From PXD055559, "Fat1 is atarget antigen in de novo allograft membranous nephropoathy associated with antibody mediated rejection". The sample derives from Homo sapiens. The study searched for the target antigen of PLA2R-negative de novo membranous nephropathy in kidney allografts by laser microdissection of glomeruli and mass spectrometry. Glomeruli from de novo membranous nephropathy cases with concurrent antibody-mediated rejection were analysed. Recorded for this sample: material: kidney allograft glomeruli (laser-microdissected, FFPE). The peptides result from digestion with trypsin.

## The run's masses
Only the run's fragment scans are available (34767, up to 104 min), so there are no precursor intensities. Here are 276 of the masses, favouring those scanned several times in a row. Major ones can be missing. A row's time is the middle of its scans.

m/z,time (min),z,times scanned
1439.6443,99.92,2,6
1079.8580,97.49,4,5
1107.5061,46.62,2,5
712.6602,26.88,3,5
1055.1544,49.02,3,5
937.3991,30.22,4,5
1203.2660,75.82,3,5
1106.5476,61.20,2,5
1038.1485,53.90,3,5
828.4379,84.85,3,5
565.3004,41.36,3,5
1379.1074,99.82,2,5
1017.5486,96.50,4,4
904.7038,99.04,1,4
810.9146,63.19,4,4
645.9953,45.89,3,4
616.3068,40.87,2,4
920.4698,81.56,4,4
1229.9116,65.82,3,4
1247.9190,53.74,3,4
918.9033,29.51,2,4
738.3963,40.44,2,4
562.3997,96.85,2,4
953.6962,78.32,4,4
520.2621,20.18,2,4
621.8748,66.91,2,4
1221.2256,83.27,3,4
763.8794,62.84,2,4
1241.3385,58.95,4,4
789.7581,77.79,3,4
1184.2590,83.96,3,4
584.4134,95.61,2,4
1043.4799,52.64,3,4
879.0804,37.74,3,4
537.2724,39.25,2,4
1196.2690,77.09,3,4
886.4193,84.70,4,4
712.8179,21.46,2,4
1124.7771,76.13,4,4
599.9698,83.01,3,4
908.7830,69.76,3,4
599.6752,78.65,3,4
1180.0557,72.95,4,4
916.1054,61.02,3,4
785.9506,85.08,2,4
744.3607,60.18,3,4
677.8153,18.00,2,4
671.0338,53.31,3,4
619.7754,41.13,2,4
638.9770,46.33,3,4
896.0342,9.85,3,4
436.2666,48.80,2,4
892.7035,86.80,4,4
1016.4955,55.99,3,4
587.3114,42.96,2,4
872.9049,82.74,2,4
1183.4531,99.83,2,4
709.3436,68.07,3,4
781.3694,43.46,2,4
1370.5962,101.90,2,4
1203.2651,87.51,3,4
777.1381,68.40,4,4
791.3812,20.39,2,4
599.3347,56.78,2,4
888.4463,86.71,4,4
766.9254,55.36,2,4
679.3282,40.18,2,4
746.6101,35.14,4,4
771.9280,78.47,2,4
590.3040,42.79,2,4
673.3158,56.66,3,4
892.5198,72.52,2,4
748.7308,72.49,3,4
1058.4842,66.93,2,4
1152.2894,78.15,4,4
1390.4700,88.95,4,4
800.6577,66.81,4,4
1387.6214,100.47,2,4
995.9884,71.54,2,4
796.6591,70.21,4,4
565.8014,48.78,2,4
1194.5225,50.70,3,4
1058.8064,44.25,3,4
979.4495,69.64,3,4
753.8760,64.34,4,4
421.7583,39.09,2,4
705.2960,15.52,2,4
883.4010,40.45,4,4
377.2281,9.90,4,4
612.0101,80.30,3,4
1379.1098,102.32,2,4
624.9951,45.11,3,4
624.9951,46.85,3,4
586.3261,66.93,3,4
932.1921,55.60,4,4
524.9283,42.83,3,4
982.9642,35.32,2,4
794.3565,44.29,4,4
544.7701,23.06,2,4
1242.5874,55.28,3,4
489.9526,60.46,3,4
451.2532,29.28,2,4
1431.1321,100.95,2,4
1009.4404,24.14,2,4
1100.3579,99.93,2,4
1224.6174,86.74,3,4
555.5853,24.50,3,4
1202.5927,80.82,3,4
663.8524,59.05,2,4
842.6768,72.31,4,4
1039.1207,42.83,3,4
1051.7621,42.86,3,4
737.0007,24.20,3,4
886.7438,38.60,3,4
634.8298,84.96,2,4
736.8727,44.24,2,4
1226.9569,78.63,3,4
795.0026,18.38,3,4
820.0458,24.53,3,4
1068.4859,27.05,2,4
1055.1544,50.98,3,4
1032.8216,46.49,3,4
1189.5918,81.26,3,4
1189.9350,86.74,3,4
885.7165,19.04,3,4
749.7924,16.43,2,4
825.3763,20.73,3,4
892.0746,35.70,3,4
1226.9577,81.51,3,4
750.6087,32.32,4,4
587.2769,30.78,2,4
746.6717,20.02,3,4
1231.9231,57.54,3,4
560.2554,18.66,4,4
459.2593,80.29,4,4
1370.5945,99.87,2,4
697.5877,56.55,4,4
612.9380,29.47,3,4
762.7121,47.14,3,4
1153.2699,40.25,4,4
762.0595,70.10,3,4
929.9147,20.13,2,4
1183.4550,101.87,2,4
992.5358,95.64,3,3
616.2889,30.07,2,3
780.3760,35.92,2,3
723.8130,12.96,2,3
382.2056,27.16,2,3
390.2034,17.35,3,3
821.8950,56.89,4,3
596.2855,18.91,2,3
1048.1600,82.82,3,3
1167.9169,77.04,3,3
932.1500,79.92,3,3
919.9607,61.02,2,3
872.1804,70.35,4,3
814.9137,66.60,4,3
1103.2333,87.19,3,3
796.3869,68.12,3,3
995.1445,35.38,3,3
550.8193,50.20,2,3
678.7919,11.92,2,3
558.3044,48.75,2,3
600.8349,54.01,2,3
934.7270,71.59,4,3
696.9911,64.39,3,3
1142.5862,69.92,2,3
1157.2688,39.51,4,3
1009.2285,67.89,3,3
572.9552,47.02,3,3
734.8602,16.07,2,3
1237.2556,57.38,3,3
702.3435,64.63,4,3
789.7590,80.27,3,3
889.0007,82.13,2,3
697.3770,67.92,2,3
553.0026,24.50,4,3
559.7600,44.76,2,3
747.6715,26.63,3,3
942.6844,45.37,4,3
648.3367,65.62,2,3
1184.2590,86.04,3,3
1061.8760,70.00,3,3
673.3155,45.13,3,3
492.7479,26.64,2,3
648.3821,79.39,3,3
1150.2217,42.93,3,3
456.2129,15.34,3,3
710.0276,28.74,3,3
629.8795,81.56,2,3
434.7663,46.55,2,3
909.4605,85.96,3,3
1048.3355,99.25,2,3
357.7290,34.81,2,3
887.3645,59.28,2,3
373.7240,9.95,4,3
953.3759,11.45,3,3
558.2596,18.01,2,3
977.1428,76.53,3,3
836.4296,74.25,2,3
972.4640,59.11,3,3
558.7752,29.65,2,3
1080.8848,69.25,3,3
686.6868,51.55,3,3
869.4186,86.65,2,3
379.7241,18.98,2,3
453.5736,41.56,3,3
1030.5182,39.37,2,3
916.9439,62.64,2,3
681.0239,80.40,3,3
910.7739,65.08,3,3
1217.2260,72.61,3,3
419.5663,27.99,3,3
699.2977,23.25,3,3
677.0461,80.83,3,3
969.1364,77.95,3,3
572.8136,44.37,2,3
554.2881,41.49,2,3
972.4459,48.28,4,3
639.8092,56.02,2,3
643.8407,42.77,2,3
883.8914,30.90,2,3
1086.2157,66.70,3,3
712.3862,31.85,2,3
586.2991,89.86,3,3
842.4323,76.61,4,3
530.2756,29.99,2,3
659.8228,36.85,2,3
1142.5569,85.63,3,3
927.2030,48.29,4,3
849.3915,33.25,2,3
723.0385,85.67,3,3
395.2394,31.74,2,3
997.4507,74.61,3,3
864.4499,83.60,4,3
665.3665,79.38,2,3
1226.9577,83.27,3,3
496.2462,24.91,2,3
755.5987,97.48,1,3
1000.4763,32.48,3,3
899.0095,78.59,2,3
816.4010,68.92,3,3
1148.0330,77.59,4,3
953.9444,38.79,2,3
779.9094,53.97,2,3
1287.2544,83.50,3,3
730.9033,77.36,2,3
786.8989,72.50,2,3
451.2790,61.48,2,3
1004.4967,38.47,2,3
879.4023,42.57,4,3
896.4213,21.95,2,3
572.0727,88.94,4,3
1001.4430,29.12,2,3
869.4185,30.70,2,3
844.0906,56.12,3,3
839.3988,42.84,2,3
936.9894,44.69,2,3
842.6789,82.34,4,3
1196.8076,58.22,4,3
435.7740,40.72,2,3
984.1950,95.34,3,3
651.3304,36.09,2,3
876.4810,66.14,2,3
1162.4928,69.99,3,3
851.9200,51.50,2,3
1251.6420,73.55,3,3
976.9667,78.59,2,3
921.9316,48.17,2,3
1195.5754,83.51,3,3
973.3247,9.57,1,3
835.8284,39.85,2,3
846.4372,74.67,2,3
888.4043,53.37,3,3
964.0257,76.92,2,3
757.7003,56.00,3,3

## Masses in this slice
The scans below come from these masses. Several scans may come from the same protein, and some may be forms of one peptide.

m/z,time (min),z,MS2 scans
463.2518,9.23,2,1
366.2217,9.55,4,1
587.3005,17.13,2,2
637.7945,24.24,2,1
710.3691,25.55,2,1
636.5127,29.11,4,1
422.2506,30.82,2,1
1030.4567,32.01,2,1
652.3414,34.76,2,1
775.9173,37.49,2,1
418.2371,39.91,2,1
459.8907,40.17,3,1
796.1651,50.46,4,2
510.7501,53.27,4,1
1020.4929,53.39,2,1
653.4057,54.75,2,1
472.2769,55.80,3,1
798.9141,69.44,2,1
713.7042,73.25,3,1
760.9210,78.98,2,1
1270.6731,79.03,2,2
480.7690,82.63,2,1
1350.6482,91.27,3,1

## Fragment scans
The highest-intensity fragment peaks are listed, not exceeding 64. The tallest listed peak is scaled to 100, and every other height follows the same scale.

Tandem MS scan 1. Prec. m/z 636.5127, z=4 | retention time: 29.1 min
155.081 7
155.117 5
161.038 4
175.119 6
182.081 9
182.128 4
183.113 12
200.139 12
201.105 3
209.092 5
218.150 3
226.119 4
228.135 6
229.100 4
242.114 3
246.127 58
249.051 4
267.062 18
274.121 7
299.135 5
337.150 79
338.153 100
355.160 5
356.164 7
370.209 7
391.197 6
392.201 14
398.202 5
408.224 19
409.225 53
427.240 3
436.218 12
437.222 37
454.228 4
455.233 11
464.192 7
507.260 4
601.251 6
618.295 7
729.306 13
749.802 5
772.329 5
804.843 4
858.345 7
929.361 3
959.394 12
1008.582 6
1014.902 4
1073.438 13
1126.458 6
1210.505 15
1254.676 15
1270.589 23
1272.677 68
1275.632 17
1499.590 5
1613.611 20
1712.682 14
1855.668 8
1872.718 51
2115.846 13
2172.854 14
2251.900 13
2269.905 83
Peak labels: [(175.12, "y1"), (242.11, "PGS internal"), (246.13, "a2"), (274.12, "b2"), (299.14, "PGSG internal"), (398.20, "PGSGV internal"), (464.19, "y3"), (601.25, "y4"), (729.31, "y6"), (749.80, "y12^2"), (858.35, "y7"), (959.39, "y8"), (1014.90, "y17^2"), (1073.44, "y9"), (1126.46, "y20-18^2"), (1210.51, "y10"), (1613.61, "y13"), (1712.68, "y14"), (1855.67, "y15-17"), (1872.72, "y15"), (2115.85, "y18"), (2172.85, "y19"), (2251.90, "y20-18"), (2269.91, "y20")]
Candidate peptides: {"C[+57.0215]LPGSGVC[+57.0215]VDC[+57.0215]QHNTEGAHC[+57.0215]ER": 0.99}

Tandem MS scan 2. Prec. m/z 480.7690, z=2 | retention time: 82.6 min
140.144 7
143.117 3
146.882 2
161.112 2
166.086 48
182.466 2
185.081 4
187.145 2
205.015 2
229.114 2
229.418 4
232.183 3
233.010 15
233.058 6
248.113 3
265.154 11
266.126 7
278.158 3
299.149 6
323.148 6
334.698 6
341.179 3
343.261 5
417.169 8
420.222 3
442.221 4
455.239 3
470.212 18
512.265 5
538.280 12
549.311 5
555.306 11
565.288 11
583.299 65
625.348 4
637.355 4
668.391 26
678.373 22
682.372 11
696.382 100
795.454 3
Peak labels: [(166.09, "y1"), (248.11, "b3-18"), (265.15, "y2"), (266.13, "b3"), (323.15, "b4"), (442.22, "a5"), (455.24, "HGFL internal"), (470.21, "b5"), (555.31, "a6"), (565.29, "b6-18"), (583.30, "b6"), (668.39, "a7"), (678.37, "b7-18"), (696.38, "b7"), (795.45, "b8")]
Candidate peptides: {"AGHGFLLVF": 0.99}

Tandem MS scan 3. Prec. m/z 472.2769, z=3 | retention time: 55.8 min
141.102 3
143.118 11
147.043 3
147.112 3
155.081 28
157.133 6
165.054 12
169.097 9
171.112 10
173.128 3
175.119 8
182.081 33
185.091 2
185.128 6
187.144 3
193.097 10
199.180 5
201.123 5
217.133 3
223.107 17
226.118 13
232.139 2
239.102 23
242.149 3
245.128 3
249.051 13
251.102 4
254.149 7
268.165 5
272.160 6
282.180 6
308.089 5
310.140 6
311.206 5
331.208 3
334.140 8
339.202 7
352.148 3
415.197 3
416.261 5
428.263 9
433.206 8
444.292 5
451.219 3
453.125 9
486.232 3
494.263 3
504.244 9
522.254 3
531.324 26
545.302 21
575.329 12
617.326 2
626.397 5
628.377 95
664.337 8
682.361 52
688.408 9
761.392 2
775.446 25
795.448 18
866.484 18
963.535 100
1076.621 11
Peak labels: [(141.10, "PA-28 internal"), (155.08, "b2"), (157.13, "AL-28 internal"), (169.10, "PA internal"), (175.12, "y1"), (185.13, "AL internal"), (226.12, "b3"), (242.15, "QL internal"), (282.18, "LPA internal"), (311.21, "a4"), (339.20, "b4"), (416.26, "y3"), (531.32, "b6-18"), (545.30, "y4"), (682.36, "y5"), (795.45, "y6"), (866.48, "y7"), (963.54, "y8"), (1076.62, "y9")]
Candidate peptides: {"[+26.0157]-AGALLPAIHEQLR": 0.85}

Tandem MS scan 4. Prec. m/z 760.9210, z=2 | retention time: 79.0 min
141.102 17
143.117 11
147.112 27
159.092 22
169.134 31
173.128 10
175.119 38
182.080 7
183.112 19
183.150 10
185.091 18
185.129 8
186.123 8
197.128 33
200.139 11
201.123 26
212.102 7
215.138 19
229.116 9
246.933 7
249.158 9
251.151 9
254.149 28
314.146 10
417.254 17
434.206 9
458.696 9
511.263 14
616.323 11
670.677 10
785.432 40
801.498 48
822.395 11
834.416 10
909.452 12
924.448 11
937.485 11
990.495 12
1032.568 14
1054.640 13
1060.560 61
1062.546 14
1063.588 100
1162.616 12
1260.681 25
Peak labels: none
Candidate peptides: unidentified

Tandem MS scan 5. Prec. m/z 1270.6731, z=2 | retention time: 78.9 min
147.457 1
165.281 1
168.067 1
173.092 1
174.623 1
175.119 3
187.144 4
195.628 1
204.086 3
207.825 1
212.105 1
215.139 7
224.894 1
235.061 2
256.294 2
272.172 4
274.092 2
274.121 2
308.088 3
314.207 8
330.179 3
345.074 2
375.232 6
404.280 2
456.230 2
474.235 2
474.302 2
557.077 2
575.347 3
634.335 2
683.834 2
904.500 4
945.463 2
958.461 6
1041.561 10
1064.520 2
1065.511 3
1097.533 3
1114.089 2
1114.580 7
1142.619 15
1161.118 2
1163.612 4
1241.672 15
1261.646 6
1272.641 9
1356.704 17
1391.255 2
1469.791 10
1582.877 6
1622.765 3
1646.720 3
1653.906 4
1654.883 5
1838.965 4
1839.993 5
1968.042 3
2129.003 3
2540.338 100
Peak labels: [(175.12, "y1"), (187.14, "a2"), (215.14, "b2"), (314.21, "b3"), (375.23, "y3"), (474.30, "y4"), (575.35, "y5"), (904.50, "y8"), (958.46, "b9"), (1041.56, "y9"), (1064.52, "y19^2"), (1114.09, "y20^2"), (1142.62, "y10"), (1163.61, "y21^2"), (1241.67, "y11"), (1261.65, "parent-18^2"), (1356.70, "y12"), (1469.79, "y13"), (1582.88, "y14"), (1653.91, "y15"), (1838.97, "y17"), (1968.04, "y18"), (2540.34, "parent")]
Candidate peptides: {"TLVVC[+57.0215]EGQALLDVTHSELTVTVR": 0.99}

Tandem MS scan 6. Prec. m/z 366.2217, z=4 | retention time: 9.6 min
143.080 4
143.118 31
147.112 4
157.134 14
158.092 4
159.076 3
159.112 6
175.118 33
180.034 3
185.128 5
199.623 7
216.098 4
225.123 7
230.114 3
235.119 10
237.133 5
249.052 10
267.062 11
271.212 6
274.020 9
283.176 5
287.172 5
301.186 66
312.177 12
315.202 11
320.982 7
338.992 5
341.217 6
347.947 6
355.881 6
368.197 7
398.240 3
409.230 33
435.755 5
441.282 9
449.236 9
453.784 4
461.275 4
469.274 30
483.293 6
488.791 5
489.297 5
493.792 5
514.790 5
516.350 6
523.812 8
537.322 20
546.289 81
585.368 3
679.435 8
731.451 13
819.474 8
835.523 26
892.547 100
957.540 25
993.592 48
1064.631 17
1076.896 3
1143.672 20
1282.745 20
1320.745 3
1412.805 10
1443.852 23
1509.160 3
Peak labels: [(158.09, "y1-17"), (159.08, "SA internal"), (175.12, "y1"), (199.62, "b4^2"), (216.10, "TGG internal"), (230.11, "ATG internal"), (235.12, "PH internal"), (271.21, "K[+14.0157]K internal"), (283.18, "b3-18"), (301.19, "b3"), (312.18, "y2"), (398.24, "b4"), (409.23, "y3"), (441.28, "a5"), (469.27, "b5"), (488.79, "y9-17^2"), (489.30, "y9-17^2 M+1"), (523.81, "y10-18^2"), (537.32, "y4"), (679.44, "y5"), (835.52, "y7"), (892.55, "y8"), (993.59, "y9"), (1064.63, "y10"), (1143.67, "y11-18")]
Candidate peptides: {"K[+14.0157]SAPATGGVK[+14.0157]KPHR": 0.85}

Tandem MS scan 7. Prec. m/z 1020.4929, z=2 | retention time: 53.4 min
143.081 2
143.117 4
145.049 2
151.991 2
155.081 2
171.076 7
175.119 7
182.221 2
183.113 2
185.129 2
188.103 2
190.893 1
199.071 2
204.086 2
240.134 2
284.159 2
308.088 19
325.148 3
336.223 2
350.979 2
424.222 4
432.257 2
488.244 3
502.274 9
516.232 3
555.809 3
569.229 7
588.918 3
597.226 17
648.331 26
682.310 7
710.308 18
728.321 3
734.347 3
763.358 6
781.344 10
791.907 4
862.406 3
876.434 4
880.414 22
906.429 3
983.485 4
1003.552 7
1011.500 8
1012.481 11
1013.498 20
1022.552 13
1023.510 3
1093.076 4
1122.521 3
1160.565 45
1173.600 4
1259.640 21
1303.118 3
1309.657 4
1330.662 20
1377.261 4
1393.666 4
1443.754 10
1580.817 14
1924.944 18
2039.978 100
Peak labels: [(175.12, "y1"), (185.13, "LA internal"), (199.07, "b2-18"), (432.26, "y4"), (569.23, "a5"), (597.23, "b5"), (648.33, "y6"), (682.31, "a6"), (710.31, "b6"), (763.36, "y7"), (781.34, "b7"), (862.41, "b8-18"), (876.43, "y8"), (880.41, "b8"), (1013.50, "y9"), (1160.57, "y10"), (1259.64, "y11"), (1330.66, "y12"), (1443.75, "y13"), (1580.82, "y14"), (1924.94, "y17"), (2039.98, "parent")]
Candidate peptides: {"DTQDHLAVFHLDSEASVR": 0.99}

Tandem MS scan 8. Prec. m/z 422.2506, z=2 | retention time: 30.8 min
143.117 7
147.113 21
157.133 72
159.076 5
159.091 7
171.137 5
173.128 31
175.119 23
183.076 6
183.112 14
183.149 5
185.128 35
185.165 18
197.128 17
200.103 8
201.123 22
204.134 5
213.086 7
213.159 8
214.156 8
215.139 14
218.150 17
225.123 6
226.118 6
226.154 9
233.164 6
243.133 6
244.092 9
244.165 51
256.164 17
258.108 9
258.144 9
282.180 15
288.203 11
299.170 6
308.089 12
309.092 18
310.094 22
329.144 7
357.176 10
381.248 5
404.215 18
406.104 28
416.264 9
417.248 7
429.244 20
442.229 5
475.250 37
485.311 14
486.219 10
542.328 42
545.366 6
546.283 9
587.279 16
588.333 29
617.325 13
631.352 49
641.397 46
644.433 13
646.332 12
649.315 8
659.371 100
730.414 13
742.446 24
Peak labels: [(147.11, "y1"), (157.13, "a2"), (185.13, "b2"), (256.16, "b3"), (258.14, "y2-18"), (329.14, "AQE internal"), (404.22, "y3"), (442.23, "IAQE internal"), (475.25, "y4"), (588.33, "y5"), (659.37, "y6"), (730.41, "y7")]
Candidate peptides: {"LAAIAQEK": 0.99}

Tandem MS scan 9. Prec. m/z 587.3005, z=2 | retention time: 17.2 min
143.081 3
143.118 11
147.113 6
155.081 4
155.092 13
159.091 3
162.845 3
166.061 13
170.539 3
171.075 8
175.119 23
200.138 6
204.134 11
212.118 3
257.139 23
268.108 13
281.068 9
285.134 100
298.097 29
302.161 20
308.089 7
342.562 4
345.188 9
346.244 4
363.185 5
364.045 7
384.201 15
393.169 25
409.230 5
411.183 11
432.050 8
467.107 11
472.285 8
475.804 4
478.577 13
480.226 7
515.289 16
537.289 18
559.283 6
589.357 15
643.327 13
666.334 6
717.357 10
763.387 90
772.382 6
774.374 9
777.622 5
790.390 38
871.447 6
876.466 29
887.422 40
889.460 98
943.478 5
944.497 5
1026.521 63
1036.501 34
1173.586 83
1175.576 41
Peak labels: [(147.11, "y1"), (204.13, "y2"), (257.14, "a2"), (285.13, "b2"), (346.24, "y3"), (384.20, "b3"), (772.38, "y7-18"), (790.39, "y7"), (871.45, "y8-18"), (889.46, "y8"), (1026.52, "y9"), (1173.59, "parent")]
Candidate peptides: {"FHVEEEGK[+14.0157]GK": 0.80}

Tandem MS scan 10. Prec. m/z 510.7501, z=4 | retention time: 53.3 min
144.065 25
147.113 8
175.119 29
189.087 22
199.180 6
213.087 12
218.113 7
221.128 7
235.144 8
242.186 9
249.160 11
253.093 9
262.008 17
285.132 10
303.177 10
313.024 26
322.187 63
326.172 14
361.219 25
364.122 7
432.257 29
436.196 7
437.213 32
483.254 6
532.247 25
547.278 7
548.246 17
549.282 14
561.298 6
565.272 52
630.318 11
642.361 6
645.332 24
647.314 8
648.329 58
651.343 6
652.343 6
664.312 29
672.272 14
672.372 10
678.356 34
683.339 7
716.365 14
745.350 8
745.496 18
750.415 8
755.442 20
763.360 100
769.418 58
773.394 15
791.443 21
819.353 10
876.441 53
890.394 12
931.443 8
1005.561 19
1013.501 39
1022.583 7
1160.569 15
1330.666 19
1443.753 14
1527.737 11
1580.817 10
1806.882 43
Same neutral mass as scan 7, at another charge and at about the same time. Recurring here: that scan's y6, y7, y8, y9, y10, y12, y13 and y14.
Peak labels: [(175.12, "y1"), (189.09, "a2"), (322.19, "HLA internal"), (361.22, "y3"), (432.26, "y4"), (437.21, "DHLA internal"), (561.30, "y5"), (630.32, "y11^2"), (648.33, "y6"), (745.35, "y7-18"), (763.36, "y7"), (876.44, "y8"), (1013.50, "y9"), (1160.57, "y10"), (1330.67, "y12"), (1443.75, "y13"), (1580.82, "y14"), (1806.88, "y16-17")]
Candidate peptides: {"DTQDHLAVFHLDSEASVR": 0.99}

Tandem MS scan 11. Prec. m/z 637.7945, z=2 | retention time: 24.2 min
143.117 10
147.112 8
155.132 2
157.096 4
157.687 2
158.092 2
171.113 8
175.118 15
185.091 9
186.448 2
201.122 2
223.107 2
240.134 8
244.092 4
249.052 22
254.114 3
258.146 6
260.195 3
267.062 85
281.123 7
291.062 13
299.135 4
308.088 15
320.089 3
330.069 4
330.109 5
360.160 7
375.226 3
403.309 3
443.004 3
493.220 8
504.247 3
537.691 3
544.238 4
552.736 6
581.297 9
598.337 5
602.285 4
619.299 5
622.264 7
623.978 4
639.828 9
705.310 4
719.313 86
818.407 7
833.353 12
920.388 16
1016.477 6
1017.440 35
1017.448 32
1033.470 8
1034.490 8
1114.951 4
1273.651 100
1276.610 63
Peak labels: [(143.12, "a2"), (158.09, "y1-17"), (171.11, "b2"), (175.12, "y1"), (240.13, "b3-18"), (258.15, "b3"), (281.12, "PSN-18 internal"), (299.14, "PSN internal"), (360.16, "y6^2"), (493.22, "y4"), (552.74, "y10^2"), (622.26, "y5"), (719.31, "y6"), (833.35, "y7"), (920.39, "y8"), (1017.44, "y9")]
Candidate peptides: {"GLSPSNPEGC[+57.0215]TR": 0.99}

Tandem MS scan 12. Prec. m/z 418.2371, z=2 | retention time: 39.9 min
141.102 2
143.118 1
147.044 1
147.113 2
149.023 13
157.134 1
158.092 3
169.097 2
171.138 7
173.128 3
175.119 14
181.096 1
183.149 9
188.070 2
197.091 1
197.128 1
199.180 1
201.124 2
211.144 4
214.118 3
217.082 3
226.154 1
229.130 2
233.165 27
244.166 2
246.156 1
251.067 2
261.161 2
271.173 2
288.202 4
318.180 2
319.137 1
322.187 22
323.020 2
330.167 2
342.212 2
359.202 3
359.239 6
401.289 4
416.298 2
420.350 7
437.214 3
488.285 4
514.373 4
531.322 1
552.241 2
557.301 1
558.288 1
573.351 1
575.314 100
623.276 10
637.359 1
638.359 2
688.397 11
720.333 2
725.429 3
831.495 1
Peak labels: [(158.09, "y1-17"), (173.13, "IS-28 internal"), (175.12, "y1"), (201.12, "IS internal"), (217.08, "SE internal"), (229.13, "y2-17"), (233.17, "a2"), (246.16, "y2"), (261.16, "b2"), (330.17, "ISE internal"), (342.21, "y3-17"), (359.24, "y3"), (488.29, "y4"), (557.30, "y5-18"), (558.29, "y5-17"), (575.31, "y5"), (688.40, "y6")]
Candidate peptides: {"FISELAR": 0.99}

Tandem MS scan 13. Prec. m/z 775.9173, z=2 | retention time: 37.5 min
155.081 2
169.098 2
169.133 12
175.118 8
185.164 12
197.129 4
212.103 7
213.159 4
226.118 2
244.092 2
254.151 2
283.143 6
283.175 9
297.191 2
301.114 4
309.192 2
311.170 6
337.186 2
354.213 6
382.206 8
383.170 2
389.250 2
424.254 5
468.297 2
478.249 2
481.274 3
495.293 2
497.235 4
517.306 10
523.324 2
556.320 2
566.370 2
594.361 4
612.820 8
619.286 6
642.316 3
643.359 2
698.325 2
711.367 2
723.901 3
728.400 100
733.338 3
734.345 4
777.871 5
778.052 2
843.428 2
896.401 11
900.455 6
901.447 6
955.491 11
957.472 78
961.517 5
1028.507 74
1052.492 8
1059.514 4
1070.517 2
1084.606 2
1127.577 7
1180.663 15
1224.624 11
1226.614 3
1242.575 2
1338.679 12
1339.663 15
Peak labels: [(155.08, "GP internal"), (169.13, "PV-28 internal"), (175.12, "y1"), (185.16, "a2"), (197.13, "PV internal"), (212.10, "PN internal"), (213.16, "b2"), (254.15, "GPV internal"), (301.11, "AGGD internal"), (309.19, "b4-18"), (311.17, "VGGP internal"), (382.21, "PVAGG internal"), (389.25, "y3"), (424.25, "b5"), (497.24, "PVAGGD internal"), (517.31, "y4"), (523.32, "b6"), (594.36, "b7"), (612.82, "y12^2"), (711.37, "y6-17"), (728.40, "y6"), (843.43, "y7"), (900.46, "y8"), (957.47, "y9"), (1028.51, "y10"), (1127.58, "y11"), (1224.62, "y12"), (1338.68, "y14")]
Candidate peptides: {"LVGGPVAGGDPNQTIR": 0.99}

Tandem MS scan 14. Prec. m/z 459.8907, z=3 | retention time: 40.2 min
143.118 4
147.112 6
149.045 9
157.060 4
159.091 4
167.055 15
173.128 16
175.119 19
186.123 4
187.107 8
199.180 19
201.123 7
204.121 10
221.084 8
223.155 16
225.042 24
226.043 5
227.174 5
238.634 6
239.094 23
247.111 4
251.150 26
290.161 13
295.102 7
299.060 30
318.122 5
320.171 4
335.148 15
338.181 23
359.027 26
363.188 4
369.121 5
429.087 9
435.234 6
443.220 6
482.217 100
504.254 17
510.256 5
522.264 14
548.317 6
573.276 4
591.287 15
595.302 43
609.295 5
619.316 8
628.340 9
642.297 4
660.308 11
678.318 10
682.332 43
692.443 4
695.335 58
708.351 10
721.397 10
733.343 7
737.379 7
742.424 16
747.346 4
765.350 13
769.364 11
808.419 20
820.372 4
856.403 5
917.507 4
Peak labels: [(173.13, "IS-28 internal"), (175.12, "y1"), (201.12, "IS internal"), (223.16, "a2"), (251.15, "b2"), (318.12, "y2-17"), (320.17, "b3-18"), (335.15, "y2"), (338.18, "b3"), (435.23, "b4"), (482.22, "y3"), (504.25, "b5-18"), (522.26, "b5"), (591.29, "b6-18"), (595.30, "y4"), (609.30, "b6"), (678.32, "b7-18"), (682.33, "y5"), (765.35, "b8-18"), (769.36, "y6"), (856.40, "y7")]
Candidate peptides: {"HISPSSSSLFC[+57.0215]R": 0.99}

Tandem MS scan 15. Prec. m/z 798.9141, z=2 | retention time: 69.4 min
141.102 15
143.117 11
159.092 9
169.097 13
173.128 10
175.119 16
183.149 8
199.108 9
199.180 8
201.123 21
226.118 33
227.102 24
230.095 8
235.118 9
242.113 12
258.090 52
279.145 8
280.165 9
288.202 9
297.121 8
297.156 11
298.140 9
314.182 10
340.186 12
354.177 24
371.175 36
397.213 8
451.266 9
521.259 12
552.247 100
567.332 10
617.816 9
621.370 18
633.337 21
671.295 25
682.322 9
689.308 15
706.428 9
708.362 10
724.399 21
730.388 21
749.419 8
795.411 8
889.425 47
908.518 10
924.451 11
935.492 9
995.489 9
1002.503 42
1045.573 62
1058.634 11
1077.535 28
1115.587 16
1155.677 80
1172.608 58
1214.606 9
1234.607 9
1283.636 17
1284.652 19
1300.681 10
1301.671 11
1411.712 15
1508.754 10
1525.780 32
Peak labels: [(141.10, "a2"), (169.10, "b2"), (173.13, "LS-28 internal"), (201.12, "LS internal"), (226.12, "PQ internal"), (230.10, "PC[+57.0215]-28 internal"), (235.12, "HP internal"), (258.09, "PC[+57.0215] internal"), (279.15, "b3-18"), (297.16, "b3"), (354.18, "PQQ internal"), (371.18, "PC[+57.0215]L internal"), (451.27, "LSLH internal"), (552.25, "y4"), (689.31, "y5"), (889.43, "y7"), (908.52, "b9"), (1002.50, "y8"), (1045.57, "b10"), (1115.59, "y9"), (1172.61, "y10"), (1283.64, "y11-17"), (1284.65, "b12-18"), (1300.68, "y11"), (1411.71, "y12-17"), (1508.75, "y13-17"), (1525.78, "y13")]
Candidate peptides: {"APQQGLLSLHPC[+57.0215]LY": 0.99}

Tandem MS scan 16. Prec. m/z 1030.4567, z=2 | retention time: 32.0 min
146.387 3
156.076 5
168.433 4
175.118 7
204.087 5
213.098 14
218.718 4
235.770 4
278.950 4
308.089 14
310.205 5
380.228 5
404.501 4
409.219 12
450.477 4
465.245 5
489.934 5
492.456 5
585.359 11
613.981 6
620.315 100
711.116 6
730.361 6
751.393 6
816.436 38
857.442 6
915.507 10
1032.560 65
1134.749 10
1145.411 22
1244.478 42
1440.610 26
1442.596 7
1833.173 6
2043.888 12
Peak labels: [(156.08, "y1"), (213.10, "y2"), (409.22, "y4"), (465.25, "PGGPVG internal"), (620.32, "y7"), (816.44, "y9"), (915.51, "y10"), (1145.41, "b9"), (1244.48, "b10"), (1440.61, "b12")]
Candidate peptides: {"C[+57.0215]DTC[+57.0215]SQQHQVPVPGGPVGH": 0.90}

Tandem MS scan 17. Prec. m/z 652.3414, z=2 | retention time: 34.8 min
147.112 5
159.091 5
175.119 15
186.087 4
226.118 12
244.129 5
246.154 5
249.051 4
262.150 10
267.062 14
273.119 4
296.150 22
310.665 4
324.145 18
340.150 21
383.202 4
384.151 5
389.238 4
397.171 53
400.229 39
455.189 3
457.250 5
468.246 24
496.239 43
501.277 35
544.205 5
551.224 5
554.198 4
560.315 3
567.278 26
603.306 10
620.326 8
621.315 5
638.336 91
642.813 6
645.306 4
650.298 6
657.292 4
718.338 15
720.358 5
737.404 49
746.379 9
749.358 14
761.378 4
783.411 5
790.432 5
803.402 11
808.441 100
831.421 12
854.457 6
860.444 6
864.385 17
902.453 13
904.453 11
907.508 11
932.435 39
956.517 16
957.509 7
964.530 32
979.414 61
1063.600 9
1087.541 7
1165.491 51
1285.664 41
Peak labels: [(175.12, "y1"), (226.12, "PQ internal"), (340.15, "b3"), (383.20, "y3-17"), (397.17, "b4"), (400.23, "y3"), (468.25, "a5"), (496.24, "b5"), (501.28, "y4"), (567.28, "b6"), (620.33, "y5-18"), (621.32, "y5-17"), (638.34, "y5"), (737.40, "y6"), (790.43, "y7-18"), (803.40, "b8"), (808.44, "y7"), (904.45, "b9"), (907.51, "y8"), (964.53, "y9"), (1063.60, "y10")]
Candidate peptides: {"[-17.0265]-QEVGVAVHTPQR": 0.99}
Likely co-fragmented peptide: HWDDVVC[+57.0215]ESR, charge 2, m/z 651.78; its peaks: y2 262.15, b2 324.15, y4 551.22, b4 554.20, y6 749.36, y7 864.39, y8 979.41, y9 1165.49

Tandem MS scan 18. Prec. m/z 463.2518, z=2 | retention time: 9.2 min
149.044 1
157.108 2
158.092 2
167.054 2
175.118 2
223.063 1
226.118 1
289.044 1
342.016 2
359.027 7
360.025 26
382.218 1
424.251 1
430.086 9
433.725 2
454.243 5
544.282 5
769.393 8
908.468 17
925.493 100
Peak labels: [(157.11, "y1-18"), (158.09, "y1-17"), (175.12, "y1"), (382.22, "b3"), (454.24, "parent-18^2"), (544.28, "y6"), (769.39, "y8"), (925.49, "parent")]
Candidate peptides: {"RPQPGASGR": 0.90}

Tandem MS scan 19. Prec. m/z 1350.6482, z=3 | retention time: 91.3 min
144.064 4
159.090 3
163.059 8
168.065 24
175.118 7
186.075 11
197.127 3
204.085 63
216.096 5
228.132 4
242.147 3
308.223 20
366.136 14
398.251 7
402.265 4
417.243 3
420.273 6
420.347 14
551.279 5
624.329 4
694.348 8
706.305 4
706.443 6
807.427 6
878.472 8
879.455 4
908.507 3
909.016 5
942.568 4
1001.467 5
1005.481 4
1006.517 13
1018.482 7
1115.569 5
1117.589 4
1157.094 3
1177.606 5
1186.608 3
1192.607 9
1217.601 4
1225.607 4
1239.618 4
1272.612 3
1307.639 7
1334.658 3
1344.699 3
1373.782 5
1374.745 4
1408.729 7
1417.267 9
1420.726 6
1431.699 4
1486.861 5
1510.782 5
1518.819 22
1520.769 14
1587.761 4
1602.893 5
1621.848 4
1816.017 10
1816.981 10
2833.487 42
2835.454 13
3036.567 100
Peak labels: [(144.06, "ox HexNAc fragment"), (168.07, "ox HexNAc-2H2O"), (186.08, "ox HexNAc-H2O"), (204.09, "ox HexNAc"), (228.13, "QV internal"), (366.14, "ox HexHexNAc"), (706.31, "b6"), (706.44, "y6"), (908.51, "y16^2"), (909.02, "y16^2 M+1"), (942.57, "y8"), (1018.48, "b9"), (1373.78, "y12"), (1486.86, "y13"), (1816.02, "y16"), (2833.49, "Y0"), (3036.57, "Y1")]
Candidate peptides: {"GLEYNEVNVTLDLGQVFHVAYVLIK with an N-glycan of about 1216 Da, composition not settled": 0.90}

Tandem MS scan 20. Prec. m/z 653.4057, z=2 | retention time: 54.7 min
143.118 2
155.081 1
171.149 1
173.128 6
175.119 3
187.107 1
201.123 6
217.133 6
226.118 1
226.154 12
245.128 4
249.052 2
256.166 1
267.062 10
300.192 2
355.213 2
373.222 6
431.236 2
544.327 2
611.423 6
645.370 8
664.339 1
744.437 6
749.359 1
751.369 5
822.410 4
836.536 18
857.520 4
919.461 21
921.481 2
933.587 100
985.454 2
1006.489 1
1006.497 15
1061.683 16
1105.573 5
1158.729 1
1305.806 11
Peak labels: [(175.12, "y1"), (217.13, "a2"), (226.12, "PQ internal"), (226.15, "PK internal"), (245.13, "b2"), (355.21, "b3-18"), (373.22, "b3"), (611.42, "y5"), (836.54, "y7"), (933.59, "y8"), (1061.68, "y9"), (1158.73, "y10"), (1305.81, "parent")]
Candidate peptides: {"FPKPPQPIILR": 0.99}
Likely co-fragmented peptide: VVGSSGTQEASVLVTIQQR, charge 3, m/z 653.69; its peaks: b3 256.17, y3 431.24, y5 645.37, y6 744.44, y7 857.52

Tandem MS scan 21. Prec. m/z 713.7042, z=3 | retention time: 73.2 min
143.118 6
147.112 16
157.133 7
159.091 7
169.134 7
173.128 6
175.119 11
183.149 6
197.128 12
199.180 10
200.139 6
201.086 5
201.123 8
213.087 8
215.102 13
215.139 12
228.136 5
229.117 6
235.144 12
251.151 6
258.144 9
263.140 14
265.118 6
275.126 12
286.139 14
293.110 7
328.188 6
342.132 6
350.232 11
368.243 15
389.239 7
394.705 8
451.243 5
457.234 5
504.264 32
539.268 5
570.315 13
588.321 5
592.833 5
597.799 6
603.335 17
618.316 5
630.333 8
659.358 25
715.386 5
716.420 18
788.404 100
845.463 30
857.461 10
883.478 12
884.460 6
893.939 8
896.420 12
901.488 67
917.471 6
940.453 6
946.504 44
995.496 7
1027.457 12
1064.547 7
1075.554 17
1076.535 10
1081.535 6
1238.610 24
Peak labels: [(147.11, "y1"), (173.13, "IS-28 internal"), (201.09, "AE internal"), (201.12, "IS internal"), (229.12, "b4-18^2"), (251.15, "HI internal"), (258.14, "y2-18"), (265.12, "YE-28 internal"), (275.13, "b2"), (293.11, "YE internal"), (328.19, "LVD internal"), (389.24, "y3"), (394.71, "b7^2"), (451.24, "b8^2"), (457.23, "b4-18"), (504.26, "y4"), (570.32, "b5-18"), (588.32, "b5"), (603.34, "y5"), (659.36, "b6"), (716.42, "y6"), (788.40, "b7"), (845.46, "y7"), (883.48, "b8-18"), (901.49, "b8"), (946.50, "y8"), (1064.55, "b9"), (1075.55, "y9"), (1238.61, "y10")]
Candidate peptides: {"HHISIAEIYETELVDIEK": 0.99}
Likely co-fragmented peptide: VDALMDEINFMK, charge 2, m/z 713.34; its peaks: b2 215.10, b3 286.14, y4 539.27, y7 896.42, y8 1027.46

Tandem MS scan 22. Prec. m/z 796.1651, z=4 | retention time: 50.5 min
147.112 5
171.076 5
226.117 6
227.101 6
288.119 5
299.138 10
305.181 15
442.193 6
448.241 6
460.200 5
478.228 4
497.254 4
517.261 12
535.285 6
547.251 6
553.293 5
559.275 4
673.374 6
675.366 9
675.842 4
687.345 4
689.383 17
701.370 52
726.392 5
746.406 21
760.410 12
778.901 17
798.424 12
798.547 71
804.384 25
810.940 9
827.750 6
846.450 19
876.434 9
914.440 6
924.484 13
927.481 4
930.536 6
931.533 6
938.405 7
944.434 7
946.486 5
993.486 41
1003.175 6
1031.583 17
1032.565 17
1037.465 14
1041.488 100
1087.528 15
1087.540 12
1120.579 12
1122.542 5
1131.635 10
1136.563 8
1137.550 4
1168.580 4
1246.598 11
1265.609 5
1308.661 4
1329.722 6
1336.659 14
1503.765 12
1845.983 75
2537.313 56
Peak labels: [(147.11, "y1"), (226.12, "GAP internal"), (305.18, "y3"), (442.19, "PADSA internal"), (448.24, "b9^2"), (478.23, "PPPAD internal"), (517.26, "y5"), (673.37, "a7"), (701.37, "b7"), (798.42, "b8"), (810.94, "y15^2"), (827.75, "y24^3"), (1308.66, "a14"), (1336.66, "b14"), (1845.98, "y17")]
Candidate peptides: {"TARPFGAPPPADSAPQQN[+0.9840]GQPLRPLVPDASK": 0.60, "TARPFGAPPPADSAPQQ[+0.9840]NGQPLRPLVPDASK": 0.25}
Too few site-determining ions to place the modification firmly.

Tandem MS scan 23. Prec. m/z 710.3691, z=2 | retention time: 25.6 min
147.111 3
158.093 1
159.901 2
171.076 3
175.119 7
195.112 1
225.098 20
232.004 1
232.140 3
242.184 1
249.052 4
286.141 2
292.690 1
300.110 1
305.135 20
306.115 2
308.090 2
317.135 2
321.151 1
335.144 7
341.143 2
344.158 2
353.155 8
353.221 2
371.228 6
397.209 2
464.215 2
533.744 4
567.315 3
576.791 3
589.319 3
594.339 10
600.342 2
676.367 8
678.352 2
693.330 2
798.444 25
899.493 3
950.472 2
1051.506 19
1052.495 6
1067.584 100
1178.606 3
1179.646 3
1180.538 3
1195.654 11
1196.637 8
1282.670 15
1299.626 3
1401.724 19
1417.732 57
Peak labels: [(158.09, "y1-17"), (175.12, "y1"), (225.10, "b2"), (335.14, "b3-18"), (353.16, "b3"), (397.21, "TPTP internal"), (589.32, "y11-18^2"), (600.34, "y5"), (798.44, "y7"), (899.49, "y8"), (1067.58, "y10"), (1178.61, "y11-17"), (1282.67, "y12")]
Candidate peptides: {"HSQPATPTPLQSR": 0.99}

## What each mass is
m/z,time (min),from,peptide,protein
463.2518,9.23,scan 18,RPQPGASGR,PAPLN
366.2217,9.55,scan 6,K[+14.0157]SAPATGGVK[+14.0157]KPHR,H3C15 (or a close relative)
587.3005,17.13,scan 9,FHVEEEGK[+14.0157]GK (uncertain),"PGK1, if the peptide is right"
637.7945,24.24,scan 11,GLSPSNPEGC[+57.0215]TR,LAMA5
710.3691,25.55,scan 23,HSQPATPTPLQSR,PDLIM7
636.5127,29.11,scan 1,C[+57.0215]LPGSGVC[+57.0215]VDC[+57.0215]QHNTEGAHC[+57.0215]ER,LAMA5
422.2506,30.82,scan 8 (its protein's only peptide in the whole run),LAAIAQEK,FBF1 (rests on one peptide)
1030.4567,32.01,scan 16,C[+57.0215]DTC[+57.0215]SQQHQVPVPGGPVGH,LAMA5
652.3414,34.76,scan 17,[-17.0265]-QEVGVAVHTPQR,LAMA5
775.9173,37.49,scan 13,LVGGPVAGGDPNQTIR,LAMA5
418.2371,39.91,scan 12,FISELAR,CYFIP1 (or a close relative)
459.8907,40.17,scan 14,HISPSSSSLFC[+57.0215]R,LAMA5
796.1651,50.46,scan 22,TARPFGAPPPADSAPQQN[+0.9840]GQPLRPLVPDASK (site uncertain),PDLIM7
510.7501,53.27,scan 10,DTQDHLAVFHLDSEASVR,LAMA5
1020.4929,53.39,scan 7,DTQDHLAVFHLDSEASVR,LAMA5
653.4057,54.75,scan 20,FPKPPQPIILR,LAMA5
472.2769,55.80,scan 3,[+26.0157]-AGALLPAIHEQLR,LAMA5
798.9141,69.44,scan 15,APQQGLLSLHPC[+57.0215]LY,LAMA5
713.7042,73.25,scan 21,HHISIAEIYETELVDIEK,NAPA
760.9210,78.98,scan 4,unknown,-
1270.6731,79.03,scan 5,TLVVC[+57.0215]EGQALLDVTHSELTVTVR,LAMA5
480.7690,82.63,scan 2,AGHGFLLVF,RRAS
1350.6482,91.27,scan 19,GLEYNEVNVTLDLGQVFHVAYVLIK carrying about 1216 Da of N-glycan of unsettled composition,LAMA5

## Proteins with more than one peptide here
- Scans 1, 3, 5, 7, 10, 11, 13, 14, 15, 16, 17, 19 and 20: 12 peptides of Laminin subunit alpha-5 (LAMA5, O15230). These scans cover residues 84-99, 136-160, 764-775, 1122-1147, 1157-1174, 1225-1235, 1342-1364, 1410-1421, 1873-1894, 2142-2160 and 2181-2193 of its 3695 residues.
- Scans 22 and 23: 2 peptides of PDZ and LIM domain protein 7 (PDLIM7, Q9NR12). These scans cover residues 115-145 and 246-258 of its 457 residues.